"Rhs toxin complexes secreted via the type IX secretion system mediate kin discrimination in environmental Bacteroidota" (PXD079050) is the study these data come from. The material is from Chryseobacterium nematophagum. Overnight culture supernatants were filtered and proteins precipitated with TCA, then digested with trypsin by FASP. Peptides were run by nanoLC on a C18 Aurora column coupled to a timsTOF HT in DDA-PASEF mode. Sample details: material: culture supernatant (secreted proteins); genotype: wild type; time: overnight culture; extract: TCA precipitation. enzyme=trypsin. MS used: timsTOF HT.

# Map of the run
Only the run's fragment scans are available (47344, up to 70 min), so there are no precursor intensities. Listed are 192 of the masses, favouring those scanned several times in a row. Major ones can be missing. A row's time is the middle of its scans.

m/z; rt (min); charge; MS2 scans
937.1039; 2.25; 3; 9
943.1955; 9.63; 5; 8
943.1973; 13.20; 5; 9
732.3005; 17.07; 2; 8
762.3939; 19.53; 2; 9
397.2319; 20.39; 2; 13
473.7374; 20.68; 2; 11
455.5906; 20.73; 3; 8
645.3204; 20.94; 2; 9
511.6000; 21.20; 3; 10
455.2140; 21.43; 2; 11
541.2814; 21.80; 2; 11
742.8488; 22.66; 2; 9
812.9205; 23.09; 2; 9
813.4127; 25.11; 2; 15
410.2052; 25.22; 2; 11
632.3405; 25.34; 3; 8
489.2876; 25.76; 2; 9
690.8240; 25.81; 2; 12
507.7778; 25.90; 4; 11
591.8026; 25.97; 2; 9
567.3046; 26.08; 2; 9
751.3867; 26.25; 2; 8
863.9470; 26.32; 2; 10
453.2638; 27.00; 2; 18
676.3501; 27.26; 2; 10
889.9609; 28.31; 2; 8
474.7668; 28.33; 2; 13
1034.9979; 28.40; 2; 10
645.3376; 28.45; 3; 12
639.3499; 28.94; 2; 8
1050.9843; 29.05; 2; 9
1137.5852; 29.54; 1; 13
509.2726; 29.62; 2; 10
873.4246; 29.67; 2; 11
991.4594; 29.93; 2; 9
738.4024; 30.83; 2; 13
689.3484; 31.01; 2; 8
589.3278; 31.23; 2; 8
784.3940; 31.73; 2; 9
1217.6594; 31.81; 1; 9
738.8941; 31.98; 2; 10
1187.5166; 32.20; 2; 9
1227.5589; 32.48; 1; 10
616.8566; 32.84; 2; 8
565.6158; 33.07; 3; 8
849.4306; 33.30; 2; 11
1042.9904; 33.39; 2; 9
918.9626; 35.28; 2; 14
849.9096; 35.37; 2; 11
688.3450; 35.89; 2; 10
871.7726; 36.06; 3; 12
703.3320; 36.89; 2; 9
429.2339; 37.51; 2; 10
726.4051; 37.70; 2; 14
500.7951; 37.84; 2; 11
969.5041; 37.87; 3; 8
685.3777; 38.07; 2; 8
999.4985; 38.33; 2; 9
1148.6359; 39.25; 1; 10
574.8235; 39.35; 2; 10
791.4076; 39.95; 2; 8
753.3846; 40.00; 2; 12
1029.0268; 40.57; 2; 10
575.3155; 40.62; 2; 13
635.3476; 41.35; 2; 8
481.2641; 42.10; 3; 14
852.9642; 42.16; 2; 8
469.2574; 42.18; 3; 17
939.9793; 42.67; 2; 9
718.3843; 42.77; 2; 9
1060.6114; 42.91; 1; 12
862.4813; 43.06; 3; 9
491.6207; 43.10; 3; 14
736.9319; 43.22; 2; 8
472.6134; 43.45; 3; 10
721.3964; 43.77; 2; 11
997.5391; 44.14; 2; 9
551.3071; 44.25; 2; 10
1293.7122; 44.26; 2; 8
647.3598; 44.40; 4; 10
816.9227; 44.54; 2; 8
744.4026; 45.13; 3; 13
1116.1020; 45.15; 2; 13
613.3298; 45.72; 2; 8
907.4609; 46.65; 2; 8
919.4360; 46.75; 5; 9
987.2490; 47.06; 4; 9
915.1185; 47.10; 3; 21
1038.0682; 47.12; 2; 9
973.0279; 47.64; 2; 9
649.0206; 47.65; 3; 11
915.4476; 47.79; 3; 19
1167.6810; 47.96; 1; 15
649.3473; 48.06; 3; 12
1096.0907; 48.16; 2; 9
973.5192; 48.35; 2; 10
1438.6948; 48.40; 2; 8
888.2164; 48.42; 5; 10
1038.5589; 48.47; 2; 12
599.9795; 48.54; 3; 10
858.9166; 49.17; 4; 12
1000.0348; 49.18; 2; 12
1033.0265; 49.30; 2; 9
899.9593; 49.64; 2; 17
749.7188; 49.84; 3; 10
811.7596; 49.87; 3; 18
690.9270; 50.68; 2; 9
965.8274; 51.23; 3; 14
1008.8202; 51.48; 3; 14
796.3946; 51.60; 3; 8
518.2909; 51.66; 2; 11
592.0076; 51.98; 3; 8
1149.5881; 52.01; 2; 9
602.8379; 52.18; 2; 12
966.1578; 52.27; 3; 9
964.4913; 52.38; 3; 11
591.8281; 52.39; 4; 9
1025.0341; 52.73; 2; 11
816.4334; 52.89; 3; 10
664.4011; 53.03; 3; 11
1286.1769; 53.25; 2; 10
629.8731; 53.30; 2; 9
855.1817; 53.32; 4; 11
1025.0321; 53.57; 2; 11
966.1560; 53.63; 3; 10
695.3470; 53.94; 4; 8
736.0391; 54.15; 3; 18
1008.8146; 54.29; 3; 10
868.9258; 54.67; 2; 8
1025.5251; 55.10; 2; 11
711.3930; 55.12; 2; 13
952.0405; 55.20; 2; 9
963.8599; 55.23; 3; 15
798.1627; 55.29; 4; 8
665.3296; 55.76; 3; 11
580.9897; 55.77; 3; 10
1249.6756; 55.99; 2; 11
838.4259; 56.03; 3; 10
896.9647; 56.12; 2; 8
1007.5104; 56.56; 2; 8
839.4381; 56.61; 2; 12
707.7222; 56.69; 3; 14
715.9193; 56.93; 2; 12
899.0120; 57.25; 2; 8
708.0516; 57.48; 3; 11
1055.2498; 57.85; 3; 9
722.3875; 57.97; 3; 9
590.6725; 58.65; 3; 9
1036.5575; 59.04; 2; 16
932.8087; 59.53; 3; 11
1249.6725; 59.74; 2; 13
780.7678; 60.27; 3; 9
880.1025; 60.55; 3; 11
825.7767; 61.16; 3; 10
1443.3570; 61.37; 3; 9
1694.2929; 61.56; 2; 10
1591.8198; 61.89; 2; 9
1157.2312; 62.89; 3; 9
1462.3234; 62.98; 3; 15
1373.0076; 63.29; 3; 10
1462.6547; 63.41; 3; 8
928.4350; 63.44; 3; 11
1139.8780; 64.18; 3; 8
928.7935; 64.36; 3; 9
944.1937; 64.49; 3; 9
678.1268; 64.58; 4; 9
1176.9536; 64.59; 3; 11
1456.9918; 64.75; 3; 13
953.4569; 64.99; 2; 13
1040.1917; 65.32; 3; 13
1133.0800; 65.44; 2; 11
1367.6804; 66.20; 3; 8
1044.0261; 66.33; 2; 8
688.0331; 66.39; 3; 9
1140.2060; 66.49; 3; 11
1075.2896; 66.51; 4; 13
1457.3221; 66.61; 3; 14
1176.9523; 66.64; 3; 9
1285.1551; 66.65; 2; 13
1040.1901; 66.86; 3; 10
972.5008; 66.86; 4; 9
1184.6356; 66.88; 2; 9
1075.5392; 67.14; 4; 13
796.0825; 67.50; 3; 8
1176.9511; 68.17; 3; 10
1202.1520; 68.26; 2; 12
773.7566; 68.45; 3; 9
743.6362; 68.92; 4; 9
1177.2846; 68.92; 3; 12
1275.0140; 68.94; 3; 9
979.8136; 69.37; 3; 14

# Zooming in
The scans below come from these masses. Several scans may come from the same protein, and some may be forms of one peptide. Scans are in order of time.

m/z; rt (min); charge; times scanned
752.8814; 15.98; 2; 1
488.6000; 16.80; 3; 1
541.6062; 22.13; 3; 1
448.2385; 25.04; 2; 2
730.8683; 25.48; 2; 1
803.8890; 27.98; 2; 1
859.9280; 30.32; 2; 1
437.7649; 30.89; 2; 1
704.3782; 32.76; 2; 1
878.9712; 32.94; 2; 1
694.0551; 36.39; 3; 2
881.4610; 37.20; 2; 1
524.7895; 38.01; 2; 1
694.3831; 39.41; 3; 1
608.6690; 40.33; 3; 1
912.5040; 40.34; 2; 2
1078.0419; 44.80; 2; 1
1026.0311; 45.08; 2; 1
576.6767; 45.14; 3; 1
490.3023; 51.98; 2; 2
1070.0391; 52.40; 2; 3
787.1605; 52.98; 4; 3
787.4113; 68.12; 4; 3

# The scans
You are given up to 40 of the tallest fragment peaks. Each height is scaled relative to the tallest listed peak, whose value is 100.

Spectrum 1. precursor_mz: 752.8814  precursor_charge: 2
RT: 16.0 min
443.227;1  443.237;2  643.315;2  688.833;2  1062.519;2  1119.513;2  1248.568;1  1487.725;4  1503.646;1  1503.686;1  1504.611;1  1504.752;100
Candidate peptides:
#1 KKEYQNAAEPGNR (confidence 90%)
Peak labels:
m/z 1504.752: precursor
m/z 443.237: y4
m/z 1062.519: b9
m/z 643.315: y6
m/z 688.833: y12^2
m/z 1119.513: y10
m/z 1248.568: y11

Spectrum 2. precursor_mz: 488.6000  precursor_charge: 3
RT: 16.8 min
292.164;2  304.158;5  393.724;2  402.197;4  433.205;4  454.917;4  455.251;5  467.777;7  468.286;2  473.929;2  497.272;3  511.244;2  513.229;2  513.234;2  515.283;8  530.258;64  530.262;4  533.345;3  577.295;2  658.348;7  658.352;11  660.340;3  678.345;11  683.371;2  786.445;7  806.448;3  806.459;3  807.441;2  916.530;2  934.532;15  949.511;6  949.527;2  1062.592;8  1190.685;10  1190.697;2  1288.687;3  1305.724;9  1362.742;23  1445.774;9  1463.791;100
Candidate peptides:
#1 TGDKLYKKPEER (confidence 99%)
Peak labels:
m/z 1463.791: precursor
m/z 530.258: y4
m/z 1362.742: y11
m/z 934.532: b8
m/z 658.352: y5
m/z 678.345: b6
m/z 1190.685: y9
m/z 1305.724: y10
m/z 1062.592: y8
m/z 515.283: b5
m/z 467.777: b8^2
m/z 786.445: y6
m/z 949.511: y7
m/z 455.251: y11^3 M+1
m/z 304.158: y2
m/z 454.917: y11^3
m/z 433.205: y3
m/z 402.197: b4
m/z 806.448: b7
m/z 1288.687: y10-NH3
m/z 660.340: b6-H2O
m/z 497.272: b5-H2O
m/z 533.345: int(KLYK)
m/z 393.724: y6^2
m/z 292.164: int(YK)
m/z 916.530: b8-H2O
m/z 513.229: y4-NH3

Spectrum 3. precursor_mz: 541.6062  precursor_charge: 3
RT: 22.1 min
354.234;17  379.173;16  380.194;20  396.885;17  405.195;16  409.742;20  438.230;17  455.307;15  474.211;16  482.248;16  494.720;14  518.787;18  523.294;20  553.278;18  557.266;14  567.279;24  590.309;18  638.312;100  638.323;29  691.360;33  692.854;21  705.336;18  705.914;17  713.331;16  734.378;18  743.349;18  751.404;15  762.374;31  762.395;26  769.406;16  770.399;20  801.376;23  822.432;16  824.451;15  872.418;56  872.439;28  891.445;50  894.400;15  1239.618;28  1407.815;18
Candidate peptides:
#1 VNDKNTEAIAEYQK (confidence 99%)
Peak labels:
m/z 638.312: y5
m/z 872.418: b8
m/z 762.374: y13^2
m/z 567.279: y4
m/z 801.376: b7
m/z 734.378: y6-NH3
m/z 705.336: y12^2
m/z 553.278: b5-H2O
m/z 438.230: y3
m/z 822.432: y7
m/z 751.404: y6

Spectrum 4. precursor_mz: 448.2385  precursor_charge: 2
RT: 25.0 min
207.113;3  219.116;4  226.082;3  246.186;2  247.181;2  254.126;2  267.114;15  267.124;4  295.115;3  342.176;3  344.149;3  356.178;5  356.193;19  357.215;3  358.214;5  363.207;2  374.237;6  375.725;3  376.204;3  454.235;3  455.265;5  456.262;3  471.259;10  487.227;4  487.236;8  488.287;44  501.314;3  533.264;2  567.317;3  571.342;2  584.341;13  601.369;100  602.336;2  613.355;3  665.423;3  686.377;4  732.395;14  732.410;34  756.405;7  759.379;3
Candidate peptides:
#1 YMINQVK (confidence 99%)
Peak labels:
m/z 601.369: y5
m/z 488.287: y4
m/z 732.410: y6
m/z 356.193: int(INQ)
m/z 267.114: a2
m/z 584.341: y5-NH3
m/z 471.259: y4-NH3
m/z 487.236: int(MINQ)
m/z 374.237: y3
m/z 455.265: int(INQV)
m/z 295.115: b2
m/z 357.215: y3-NH3
m/z 342.176: int(NQV)

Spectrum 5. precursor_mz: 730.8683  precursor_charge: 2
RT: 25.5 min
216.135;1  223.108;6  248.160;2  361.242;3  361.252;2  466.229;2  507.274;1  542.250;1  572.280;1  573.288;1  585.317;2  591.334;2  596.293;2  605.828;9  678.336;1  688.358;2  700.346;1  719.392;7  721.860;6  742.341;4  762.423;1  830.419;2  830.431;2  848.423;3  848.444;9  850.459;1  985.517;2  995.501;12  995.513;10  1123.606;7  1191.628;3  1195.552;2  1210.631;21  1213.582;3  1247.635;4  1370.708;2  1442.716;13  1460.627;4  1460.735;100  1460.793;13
Candidate peptides:
#1 SYSKFEQETLTK (confidence 99%)
Peak labels:
m/z 1460.735: precursor
m/z 1210.631: y10
m/z 995.501: y8
m/z 848.444: y7
m/z 605.828: y10^2
m/z 1123.606: y9
m/z 719.392: y6
m/z 721.860: precursor-H2O^2
m/z 223.108: a2
m/z 742.341: b6
m/z 361.242: y3
m/z 1213.582: b10
m/z 248.160: y2
m/z 1195.552: b10-H2O
m/z 466.229: b4
m/z 591.334: y5
m/z 830.431: y7-H2O
m/z 678.336: y11-H2O^2

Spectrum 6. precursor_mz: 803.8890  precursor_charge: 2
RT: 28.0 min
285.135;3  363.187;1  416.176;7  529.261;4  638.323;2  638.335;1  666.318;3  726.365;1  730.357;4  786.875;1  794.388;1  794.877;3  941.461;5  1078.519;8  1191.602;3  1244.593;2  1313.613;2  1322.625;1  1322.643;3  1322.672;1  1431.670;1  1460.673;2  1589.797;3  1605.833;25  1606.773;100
Candidate peptides:
#1 FHMIHGSASYLSEK (confidence 99%)
Peak labels:
m/z 1606.773: precursor
m/z 1078.519: y10
m/z 416.176: b3
m/z 941.461: y9
m/z 730.357: y13^2
m/z 529.261: b4
m/z 666.318: b5
m/z 285.135: b2
m/z 794.877: precursor-H2O^2
m/z 1191.602: y11
m/z 1322.643: y12
m/z 1244.593: b11
m/z 1460.673: b13
m/z 1313.613: b12-H2O
m/z 638.323: a5
m/z 363.187: y3
m/z 726.365: y6

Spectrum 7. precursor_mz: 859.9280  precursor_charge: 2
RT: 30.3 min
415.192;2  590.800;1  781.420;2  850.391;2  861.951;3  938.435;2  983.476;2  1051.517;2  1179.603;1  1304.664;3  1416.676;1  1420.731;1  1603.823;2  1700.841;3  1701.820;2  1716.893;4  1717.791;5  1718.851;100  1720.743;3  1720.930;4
Candidate peptides:
#1 DKGNPGVISGFTQDQR (confidence 90%)
Peak labels:
m/z 1718.851: precursor
m/z 1304.664: y12
m/z 1051.517: y9
m/z 781.420: b8
m/z 938.435: y8
m/z 415.192: b4
m/z 1603.823: y15
m/z 1416.676: b14

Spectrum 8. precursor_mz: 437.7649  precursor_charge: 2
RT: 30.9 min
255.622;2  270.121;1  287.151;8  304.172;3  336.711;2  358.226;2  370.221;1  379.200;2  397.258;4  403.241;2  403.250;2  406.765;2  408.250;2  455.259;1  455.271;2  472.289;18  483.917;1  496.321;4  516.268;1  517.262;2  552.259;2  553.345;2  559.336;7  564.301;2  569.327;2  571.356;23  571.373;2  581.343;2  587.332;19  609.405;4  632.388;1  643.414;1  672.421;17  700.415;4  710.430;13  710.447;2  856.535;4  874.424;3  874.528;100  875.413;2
Candidate peptides:
#1 FRVPSLR (confidence 99%)
Peak labels:
m/z 874.528: precursor
m/z 571.356: y5
m/z 587.332: b5
m/z 472.289: y4
m/z 672.421: a6
m/z 710.430: y6-NH3
m/z 287.151: b2-NH3
m/z 559.336: a5
m/z 700.415: b6
m/z 304.172: b2
m/z 403.241: b3
m/z 553.345: y5-H2O
m/z 569.327: b5-H2O
m/z 455.259: y4-NH3

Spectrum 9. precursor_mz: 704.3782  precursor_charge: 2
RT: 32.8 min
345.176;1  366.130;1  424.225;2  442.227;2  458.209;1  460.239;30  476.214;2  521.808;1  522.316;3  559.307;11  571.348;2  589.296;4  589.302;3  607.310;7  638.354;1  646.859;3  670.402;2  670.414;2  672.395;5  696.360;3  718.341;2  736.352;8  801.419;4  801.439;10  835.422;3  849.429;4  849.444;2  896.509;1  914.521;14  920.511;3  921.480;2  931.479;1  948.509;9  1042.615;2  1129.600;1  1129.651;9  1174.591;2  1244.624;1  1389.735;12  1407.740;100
Candidate peptides:
#1 DYSKLEIVPESK (confidence 99%)
Peak labels:
m/z 1407.740: precursor
m/z 460.239: y4
m/z 914.521: y8
m/z 559.307: y5
m/z 801.439: y7
m/z 948.509: b8
m/z 1129.651: y10
m/z 736.352: b6
m/z 607.310: b5
m/z 672.395: y6
m/z 849.429: b7
m/z 589.296: b5-H2O
m/z 920.511: a8
m/z 646.859: y11^2
m/z 1174.591: b10
m/z 1042.615: y9
m/z 476.214: b4-H2O
m/z 718.341: b6-H2O
m/z 442.227: y4-H2O
m/z 366.130: b3
m/z 896.509: y8-H2O
m/z 931.479: b8-NH3
m/z 345.176: y3-H2O
m/z 638.354: y11-NH3^2
m/z 521.808: y9^2
m/z 1244.624: b11-NH3

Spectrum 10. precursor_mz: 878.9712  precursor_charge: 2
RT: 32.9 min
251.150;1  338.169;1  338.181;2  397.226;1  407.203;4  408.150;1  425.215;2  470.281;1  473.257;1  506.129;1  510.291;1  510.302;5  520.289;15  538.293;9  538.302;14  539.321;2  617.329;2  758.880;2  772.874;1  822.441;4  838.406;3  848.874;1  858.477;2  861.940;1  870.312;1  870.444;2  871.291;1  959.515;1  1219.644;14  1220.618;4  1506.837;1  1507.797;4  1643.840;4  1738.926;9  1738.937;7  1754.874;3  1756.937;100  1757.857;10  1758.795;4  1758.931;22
Candidate peptides:
#1 IHSSIPYTQLTVNGAR (confidence 99%)
Peak labels:
m/z 1756.937: precursor
m/z 520.289: b5-H2O
m/z 538.302: b5
m/z 1219.644: y11
m/z 510.302: a5
m/z 1643.840: y15
m/z 822.441: y15^2
m/z 407.203: b4-H2O
m/z 858.477: y8
m/z 425.215: b4
m/z 617.329: y6
m/z 338.181: b3
m/z 870.444: precursor-NH3^2
m/z 251.150: b2
m/z 959.515: y9

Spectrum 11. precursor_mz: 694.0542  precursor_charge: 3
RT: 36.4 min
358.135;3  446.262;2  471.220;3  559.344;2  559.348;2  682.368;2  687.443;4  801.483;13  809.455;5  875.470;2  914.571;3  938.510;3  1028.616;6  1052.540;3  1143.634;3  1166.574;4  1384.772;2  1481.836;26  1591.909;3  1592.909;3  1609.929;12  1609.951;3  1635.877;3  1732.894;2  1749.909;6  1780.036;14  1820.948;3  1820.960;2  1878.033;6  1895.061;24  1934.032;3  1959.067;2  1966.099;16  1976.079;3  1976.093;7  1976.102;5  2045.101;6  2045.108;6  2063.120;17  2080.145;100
Candidate peptides:
#1 NADGIKPIQDNINKIDAIK (confidence 99%)
Peak labels:
m/z 2080.145: precursor
m/z 1481.836: y13
m/z 1895.061: y17
m/z 1966.099: y18
m/z 1780.036: y16
m/z 801.483: y7
m/z 1609.929: y14
m/z 1878.033: y17-NH3
m/z 1749.909: b16
m/z 1028.616: y9
m/z 809.455: b8
m/z 1166.574: b11
m/z 687.443: y6
m/z 1052.540: b10
m/z 358.135: b4
m/z 1592.909: y14-NH3
m/z 1143.634: y10
m/z 1934.032: b18
m/z 471.220: b5
m/z 914.571: y8
m/z 1591.909: y14-H2O
m/z 1820.948: b17
m/z 1732.894: b16-NH3
m/z 1384.772: y12
m/z 875.470: b16^2
m/z 446.262: y4
m/z 559.344: y5

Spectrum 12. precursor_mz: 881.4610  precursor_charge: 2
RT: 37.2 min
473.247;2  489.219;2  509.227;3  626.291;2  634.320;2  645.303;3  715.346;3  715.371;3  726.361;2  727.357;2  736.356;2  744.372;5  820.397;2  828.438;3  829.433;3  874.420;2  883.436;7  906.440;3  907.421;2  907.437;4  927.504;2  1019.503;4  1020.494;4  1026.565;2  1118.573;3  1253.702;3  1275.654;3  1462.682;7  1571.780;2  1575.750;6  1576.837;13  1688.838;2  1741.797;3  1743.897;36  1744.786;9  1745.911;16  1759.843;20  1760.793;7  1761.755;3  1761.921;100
Candidate peptides:
#1 QGHWGGLVVLGNAPSNR (confidence 90%)
Peak labels:
m/z 1761.921: precursor
m/z 1576.837: y15
m/z 715.346: y7
m/z 1253.702: y13
m/z 828.438: y8
m/z 509.227: b4
m/z 1026.565: y10
m/z 927.504: y9
m/z 473.247: y4
m/z 736.356: b7

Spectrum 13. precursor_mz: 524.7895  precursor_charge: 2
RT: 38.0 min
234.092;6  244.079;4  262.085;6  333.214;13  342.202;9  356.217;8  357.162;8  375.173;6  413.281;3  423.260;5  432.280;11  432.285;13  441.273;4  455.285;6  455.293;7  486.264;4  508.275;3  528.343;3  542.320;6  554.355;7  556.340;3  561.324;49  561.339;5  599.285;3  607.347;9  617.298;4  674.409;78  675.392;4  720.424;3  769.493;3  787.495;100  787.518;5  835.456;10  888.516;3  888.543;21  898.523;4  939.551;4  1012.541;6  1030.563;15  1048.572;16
Candidate peptides:
#1 NVDLPSYLK (confidence 90%)
Peak labels:
m/z 1048.572: precursor
m/z 835.456: y7
m/z 607.347: y5
m/z 423.260: y3
m/z 720.424: y6

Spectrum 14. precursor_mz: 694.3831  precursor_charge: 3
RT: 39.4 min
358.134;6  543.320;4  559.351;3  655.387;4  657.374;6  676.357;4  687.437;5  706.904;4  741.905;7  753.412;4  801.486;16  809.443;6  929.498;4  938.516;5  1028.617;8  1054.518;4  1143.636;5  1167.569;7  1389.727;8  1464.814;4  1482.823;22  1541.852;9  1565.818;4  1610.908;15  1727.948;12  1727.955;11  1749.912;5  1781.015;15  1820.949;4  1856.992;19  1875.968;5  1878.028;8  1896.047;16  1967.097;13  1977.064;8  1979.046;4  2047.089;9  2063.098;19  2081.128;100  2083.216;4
Relative to scan 11, this peptide measures about 0.99 Da heavier. Recurring here: scan 11's b4, b8, y5, y6, y7, y9 and y10. Moved by the same mass: that scan's b11 to 1167.569, y13 to 1482.823, y14 to 1610.908, y16 to 1781.015, y17 to 1896.047.
Candidate peptides:
#1 NADGIKPIQ(+0.98)DNINKIDAIK (confidence 98%)
Peak labels:
m/z 2081.128: precursor
m/z 1482.823: y13
m/z 801.486: y7
m/z 1896.047: y17
m/z 1610.908: y14
m/z 1781.015: y16
m/z 1967.097: y18
m/z 1028.617: y9
m/z 1878.028: y17-H2O
m/z 1167.569: b11
m/z 741.905: y13^2
m/z 809.443: b8
m/z 358.134: b4
m/z 687.437: y6
m/z 1143.636: y10
m/z 1464.814: y13-H2O
m/z 559.351: y5

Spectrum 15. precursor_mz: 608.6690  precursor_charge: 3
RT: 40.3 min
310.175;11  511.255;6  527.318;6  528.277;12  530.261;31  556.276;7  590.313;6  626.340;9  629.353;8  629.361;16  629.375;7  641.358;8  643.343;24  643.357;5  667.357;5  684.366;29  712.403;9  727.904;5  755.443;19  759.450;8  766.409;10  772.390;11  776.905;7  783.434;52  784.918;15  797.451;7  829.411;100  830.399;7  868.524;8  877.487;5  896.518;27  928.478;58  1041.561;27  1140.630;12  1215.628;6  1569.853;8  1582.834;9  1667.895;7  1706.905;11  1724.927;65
Candidate peptides:
#1 VGVNADKVIVGEIGYYK (confidence 99%)
Peak labels:
m/z 829.411: y7
m/z 1724.927: y16
m/z 928.478: y8
m/z 783.434: b8
m/z 530.261: y4
m/z 684.366: b7
m/z 896.518: b9
m/z 1041.561: y9
m/z 643.343: y5
m/z 755.443: a8
m/z 784.918: y14^2
m/z 528.277: a6
m/z 1140.630: y10
m/z 772.390: y6
m/z 1706.905: y16-H2O
m/z 310.175: y2
m/z 766.409: b8-NH3
m/z 868.524: a9
m/z 556.276: b6
m/z 1667.895: y15
m/z 727.904: y13^2

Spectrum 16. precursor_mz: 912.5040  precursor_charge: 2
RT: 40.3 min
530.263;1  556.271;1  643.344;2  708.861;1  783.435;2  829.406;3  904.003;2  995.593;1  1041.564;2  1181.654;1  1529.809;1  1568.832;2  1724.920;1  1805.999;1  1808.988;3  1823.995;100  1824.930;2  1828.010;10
Same neutral mass as scan 15, in a different charge state and at about the same time. Recurring here: scan 15's b6, b8, y4, y5, y7, y9 and y16.
Candidate peptides:
#1 VGVNADKVIVGEIGYYK (confidence 90%)
Peak labels:
m/z 1823.995: precursor
m/z 829.406: y7
m/z 783.435: b8
m/z 1568.832: y14
m/z 643.344: y5
m/z 1041.564: y9
m/z 556.271: b6
m/z 530.263: y4
m/z 1724.920: y16
m/z 995.593: b10
m/z 1181.654: b12

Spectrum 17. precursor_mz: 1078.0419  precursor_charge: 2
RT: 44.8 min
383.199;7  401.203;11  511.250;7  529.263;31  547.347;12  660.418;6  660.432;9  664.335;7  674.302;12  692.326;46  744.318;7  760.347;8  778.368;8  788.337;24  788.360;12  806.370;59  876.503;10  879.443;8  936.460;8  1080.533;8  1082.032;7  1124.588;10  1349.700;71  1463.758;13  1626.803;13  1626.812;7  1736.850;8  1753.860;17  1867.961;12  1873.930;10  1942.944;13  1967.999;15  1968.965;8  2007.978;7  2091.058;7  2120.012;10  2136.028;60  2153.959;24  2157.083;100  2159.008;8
Candidate peptides:
#1 DATLQYNPQTM(+15.99)SELSTLVK (confidence 99%)
Peak labels:
m/z 1349.700: y12
m/z 806.370: b7
m/z 692.326: b6
m/z 529.263: b5
m/z 1626.803: y14
m/z 1463.758: y13
m/z 788.360: b7-H2O
m/z 547.347: y5
m/z 1867.961: y16
m/z 401.203: b4
m/z 1124.588: y10
m/z 876.503: y8
m/z 660.432: y6
m/z 1736.850: y15-H2O
m/z 664.335: a6
m/z 511.250: b5-H2O

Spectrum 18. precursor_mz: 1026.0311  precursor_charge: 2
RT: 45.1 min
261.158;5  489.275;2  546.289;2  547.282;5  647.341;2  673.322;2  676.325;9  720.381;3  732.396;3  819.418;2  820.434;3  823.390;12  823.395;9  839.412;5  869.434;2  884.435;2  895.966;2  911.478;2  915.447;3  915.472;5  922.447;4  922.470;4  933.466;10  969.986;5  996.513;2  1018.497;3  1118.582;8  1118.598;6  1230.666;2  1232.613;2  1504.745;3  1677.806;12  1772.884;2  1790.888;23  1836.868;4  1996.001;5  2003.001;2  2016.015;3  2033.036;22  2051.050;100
Candidate peptides:
#1 IFIN(+0.98)GTATNPVVFEGTQNK (confidence 99%)
Peak labels:
m/z 2051.050: precursor
m/z 1790.888: b17
m/z 1677.806: y16
m/z 933.466: b9
m/z 676.325: y6
m/z 823.395: y7
m/z 1118.582: y10
m/z 547.282: y5
m/z 261.158: b2
m/z 839.412: y16^2
m/z 922.470: y8
m/z 915.447: b9-H2O
m/z 1504.745: b14
m/z 1232.613: y11
m/z 546.289: b5
m/z 647.341: b6
m/z 1772.884: b17-H2O
m/z 489.275: b4
m/z 819.418: b8
m/z 895.966: y17^2

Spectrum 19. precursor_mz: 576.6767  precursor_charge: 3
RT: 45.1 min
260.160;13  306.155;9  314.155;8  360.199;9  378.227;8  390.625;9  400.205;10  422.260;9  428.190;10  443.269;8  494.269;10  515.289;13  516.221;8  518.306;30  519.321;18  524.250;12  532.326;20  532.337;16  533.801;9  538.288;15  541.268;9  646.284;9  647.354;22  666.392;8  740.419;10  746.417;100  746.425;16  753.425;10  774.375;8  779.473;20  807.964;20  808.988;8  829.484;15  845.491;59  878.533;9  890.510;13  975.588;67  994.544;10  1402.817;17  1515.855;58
Candidate peptides:
#1 LVNAQNLPVIKDYLK (confidence 99%)
Peak labels:
m/z 975.588: y8
m/z 1515.855: y13
m/z 807.964: y14^2
m/z 779.473: y6
m/z 538.288: y4
m/z 428.190: int(NAQN)
m/z 753.425: b7
m/z 878.533: y7
Likely also present: SAFVVEPFVR, 2+, precursor 575.82. Ions: y4 518.306, y5 647.354, y6 746.417, y7 845.491

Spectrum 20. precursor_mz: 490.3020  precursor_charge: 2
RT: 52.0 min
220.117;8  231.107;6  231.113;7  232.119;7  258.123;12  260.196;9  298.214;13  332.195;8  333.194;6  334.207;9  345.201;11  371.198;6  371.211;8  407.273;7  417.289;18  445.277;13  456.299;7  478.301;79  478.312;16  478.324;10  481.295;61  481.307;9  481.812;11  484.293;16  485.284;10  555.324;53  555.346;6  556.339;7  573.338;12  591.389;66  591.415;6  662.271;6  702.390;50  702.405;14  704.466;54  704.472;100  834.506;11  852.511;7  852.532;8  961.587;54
Candidate peptides:
#1 QFIIAFLK (confidence 99%)
Peak labels:
m/z 704.472: y6
m/z 478.301: y4
m/z 591.389: y5
m/z 481.295: precursor-H2O^2
m/z 555.324: b5-H2O
m/z 484.293: b4-H2O
m/z 702.405: b6-H2O
m/z 298.214: int(IIA)
m/z 258.123: b2-H2O
m/z 573.338: b5
m/z 834.506: y7-NH3
m/z 485.284: b4-NH3
m/z 260.196: y2
m/z 332.195: int(IAF)
m/z 371.211: b3-H2O
m/z 407.273: y3

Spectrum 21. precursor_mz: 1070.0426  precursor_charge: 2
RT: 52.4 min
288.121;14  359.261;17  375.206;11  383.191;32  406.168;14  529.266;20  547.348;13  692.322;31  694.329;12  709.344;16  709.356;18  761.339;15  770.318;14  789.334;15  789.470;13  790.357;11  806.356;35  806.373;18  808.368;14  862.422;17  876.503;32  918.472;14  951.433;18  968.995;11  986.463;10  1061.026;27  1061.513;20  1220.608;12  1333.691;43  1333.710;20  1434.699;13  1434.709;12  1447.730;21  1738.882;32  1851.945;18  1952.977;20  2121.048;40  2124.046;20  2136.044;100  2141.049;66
Against scan 17, the neutral mass is about 16.00 Da lighter. Recurring here: scan 17's b5, b6, b7, y5 and y8. Moved by the same mass: that scan's y12 to 1333.710, y13 to 1447.730, y16 to 1851.945.
Candidate peptides:
#1 DATLQYNPQTMSELSTLVK (confidence 99%)
Peak labels:
m/z 383.191: b4-H2O
m/z 1738.882: y15
m/z 876.503: y8
m/z 692.322: b6
m/z 1061.026: precursor-H2O^2
m/z 1447.730: y13
m/z 1333.710: y12
m/z 1952.977: y17
m/z 1061.513: precursor-NH3^2
m/z 529.266: b5
m/z 1851.945: y16
m/z 806.373: b7
m/z 359.261: y3
m/z 789.334: b7-NH3
m/z 288.121: b3
m/z 547.348: y5
m/z 789.470: y7

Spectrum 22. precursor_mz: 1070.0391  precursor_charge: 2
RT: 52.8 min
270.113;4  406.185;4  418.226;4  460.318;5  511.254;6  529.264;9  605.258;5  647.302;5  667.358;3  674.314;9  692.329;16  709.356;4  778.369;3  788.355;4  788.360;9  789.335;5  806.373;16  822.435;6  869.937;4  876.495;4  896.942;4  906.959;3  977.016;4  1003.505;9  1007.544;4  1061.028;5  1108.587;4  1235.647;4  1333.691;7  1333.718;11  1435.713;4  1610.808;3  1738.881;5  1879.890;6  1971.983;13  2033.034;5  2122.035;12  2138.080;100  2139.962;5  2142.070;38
Same precursor as scan 21 and at about the same time. Shared peaks include that scan's b5, b6, b7, y8, y12 and y15.
Candidate peptides:
#1 DATLQYNPQTMSELSTLVK (confidence 99%)
Peak labels:
m/z 692.329: b6
m/z 806.373: b7
m/z 529.264: b5
m/z 674.314: b6-H2O
m/z 1003.505: y18-H2O^2
m/z 1333.691: y12
m/z 511.254: b5-H2O
m/z 460.318: y4
m/z 789.335: b7-NH3
m/z 1061.028: precursor-H2O^2
m/z 1738.881: y15
m/z 869.937: y15^2
m/z 876.495: y8
m/z 1108.587: y10
m/z 1007.544: y9
m/z 270.113: b3-H2O
m/z 977.016: y17^2
m/z 788.355: b7-H2O
m/z 667.358: y12^2
m/z 1610.808: y14

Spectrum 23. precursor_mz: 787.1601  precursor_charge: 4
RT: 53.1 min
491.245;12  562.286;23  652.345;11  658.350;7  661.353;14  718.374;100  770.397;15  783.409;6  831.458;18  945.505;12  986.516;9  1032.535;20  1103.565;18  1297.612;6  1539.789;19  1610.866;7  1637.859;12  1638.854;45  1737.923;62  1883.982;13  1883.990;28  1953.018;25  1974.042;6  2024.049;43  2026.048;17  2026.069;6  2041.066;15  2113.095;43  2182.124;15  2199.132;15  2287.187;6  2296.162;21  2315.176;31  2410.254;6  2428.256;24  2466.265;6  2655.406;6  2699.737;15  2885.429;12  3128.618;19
Candidate peptides:
#1 IKPSTVHSAFQ(+0.98)IDNVVFSAASNLGVADQTK (confidence 45%)
#2 IKPSTVHSAFQIDN(+0.98)VVFSAASNLGVADQTK (confidence 35%)
Peak labels (first sequence):
m/z 718.374: y7
m/z 1737.923: b16
m/z 1638.854: b15
m/z 2315.176: b22
m/z 2428.256: b23
m/z 562.286: y5
m/z 2296.162: y22
m/z 1032.535: y10
m/z 1539.789: b14
m/z 1103.565: y11
m/z 831.458: y8
m/z 2026.048: b19-NH3
m/z 770.397: b14^2
m/z 661.353: y6
m/z 945.505: y9
m/z 491.245: y4
m/z 986.516: b18^2
m/z 1610.866: a15
m/z 2655.406: b26
m/z 2287.187: a22
m/z 2410.254: b23-H2O

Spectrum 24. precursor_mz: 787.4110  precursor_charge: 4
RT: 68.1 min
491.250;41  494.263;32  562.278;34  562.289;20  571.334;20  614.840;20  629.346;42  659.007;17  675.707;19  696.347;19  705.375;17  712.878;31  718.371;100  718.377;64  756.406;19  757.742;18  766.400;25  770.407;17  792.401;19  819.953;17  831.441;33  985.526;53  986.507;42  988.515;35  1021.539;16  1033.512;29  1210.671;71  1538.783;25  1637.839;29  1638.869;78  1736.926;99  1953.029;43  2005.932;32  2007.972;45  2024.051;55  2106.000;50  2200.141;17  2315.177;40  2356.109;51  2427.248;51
Candidate peptides:
#1 IKPSTVHSAFQIDNVVFSAASN(+0.98)LGVADQTK via the M+1 peak (confidence 90%)
Peak labels:
m/z 718.371: y7
m/z 1736.926: b16
m/z 2024.051: b19-H2O
m/z 1953.029: b18-H2O
m/z 491.250: y4
m/z 2315.177: b22
m/z 562.278: y5
m/z 831.441: y8
m/z 712.878: b13^2
m/z 1033.512: y10
m/z 1637.839: b15
m/z 1538.783: b14
m/z 696.347: y14-H2O^2
m/z 2200.141: b21
m/z 1021.539: b19^2

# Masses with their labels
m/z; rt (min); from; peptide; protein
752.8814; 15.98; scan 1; KKEYQNAAEPGNR; T9SS C-terminal target domain-containing protein (A0A3M7LA58)
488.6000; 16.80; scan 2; TGDKLYKKPEER; M13 family peptidase (A0A3M7L7M8)
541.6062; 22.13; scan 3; VNDKNTEAIAEYQK; M13 family peptidase (A0A3M7L7M8)
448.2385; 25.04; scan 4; YMINQVK; M13 family peptidase (A0A3M7L7M8)
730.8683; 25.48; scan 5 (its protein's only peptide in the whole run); SYSKFEQETLTK; LemA family protein (A0A3M7LE24) (rests on one peptide)
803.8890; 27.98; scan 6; FHMIHGSASYLSEK; M13 family peptidase (A0A3M7L7M8)
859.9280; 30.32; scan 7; DKGNPGVISGFTQDQR; M13 family peptidase (A0A3M7L7M8)
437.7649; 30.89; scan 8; FRVPSLR; Cytochrome-c peroxidase (A0A3M7TCJ4)
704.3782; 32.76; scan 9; DYSKLEIVPESK; M13 family peptidase (A0A3M7L7M8)
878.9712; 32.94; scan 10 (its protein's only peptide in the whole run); IHSSIPYTQLTVNGAR; T9SS C-terminal target domain-containing protein (A0A3M7L838) (rests on one peptide)
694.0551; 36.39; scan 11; NADGIKPIQDNINKIDAIK; M13 family peptidase (A0A3M7L7M8)
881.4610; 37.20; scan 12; QGHWGGLVVLGNAPSNR; T9SS C-terminal target domain-containing protein (A0A3M7LA58)
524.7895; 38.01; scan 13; NVDLPSYLK; M13 family peptidase (A0A3M7L7M8)
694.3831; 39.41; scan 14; NADGIKPIQ(+0.98)DNINKIDAIK; M13 family peptidase (A0A3M7L7M8)
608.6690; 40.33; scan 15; VGVNADKVIVGEIGYYK; M13 family peptidase (A0A3M7L7M8)
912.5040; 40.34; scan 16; VGVNADKVIVGEIGYYK; M13 family peptidase (A0A3M7L7M8)
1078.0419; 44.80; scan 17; DATLQYNPQTM(+15.99)SELSTLVK; M13 family peptidase (A0A3M7L7M8)
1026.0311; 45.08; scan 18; IFIN(+0.98)GTATNPVVFEGTQNK; T9SS C-terminal target domain-containing protein (A0A3M7LA58)
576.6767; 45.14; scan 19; LVNAQNLPVIKDYLK; M13 family peptidase (A0A3M7L7M8)
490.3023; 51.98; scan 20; QFIIAFLK; Cytochrome-c peroxidase (A0A3M7TCJ4)
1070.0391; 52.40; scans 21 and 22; DATLQYNPQTMSELSTLVK; M13 family peptidase (A0A3M7L7M8)
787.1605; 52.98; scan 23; IKPSTVHSAFQ(+0.98)IDNVVFSAASNLGVADQTK (only a guess); T9SS C-terminal target domain-containing protein (A0A3M7L997), if the peptide is right
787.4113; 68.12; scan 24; IKPSTVHSAFQIDNVVFSAASN(+0.98)LGVADQTK via the M+1 peak; T9SS C-terminal target domain-containing protein (A0A3M7L997)

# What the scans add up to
- Scans 1, 12 and 18: 3 peptides of T9SS C-terminal target domain-containing protein (D1632_07340, A0A3M7LA58). These scans cover residues 100-135 and 247-259 of its 399 residues.
- Scans 2, 3, 4, 6, 7, 9, 11, 13, 14, 15, 16, 17, 19, 21 and 22: 11 peptides of M13 family peptidase (D1632_14295, A0A3M7L7M8). These scans cover residues 123-141, 195-208, 248-275, 277-293, 298-326, 429-440, 603-618, 635-641 and 670-681 of its 685 residues.
- Scans 8 and 20: 2 peptides of Cytochrome-c peroxidase (D1631_01690, A0A3M7TCJ4). These scans cover residues 266-272 and 326-333 of its 348 residues.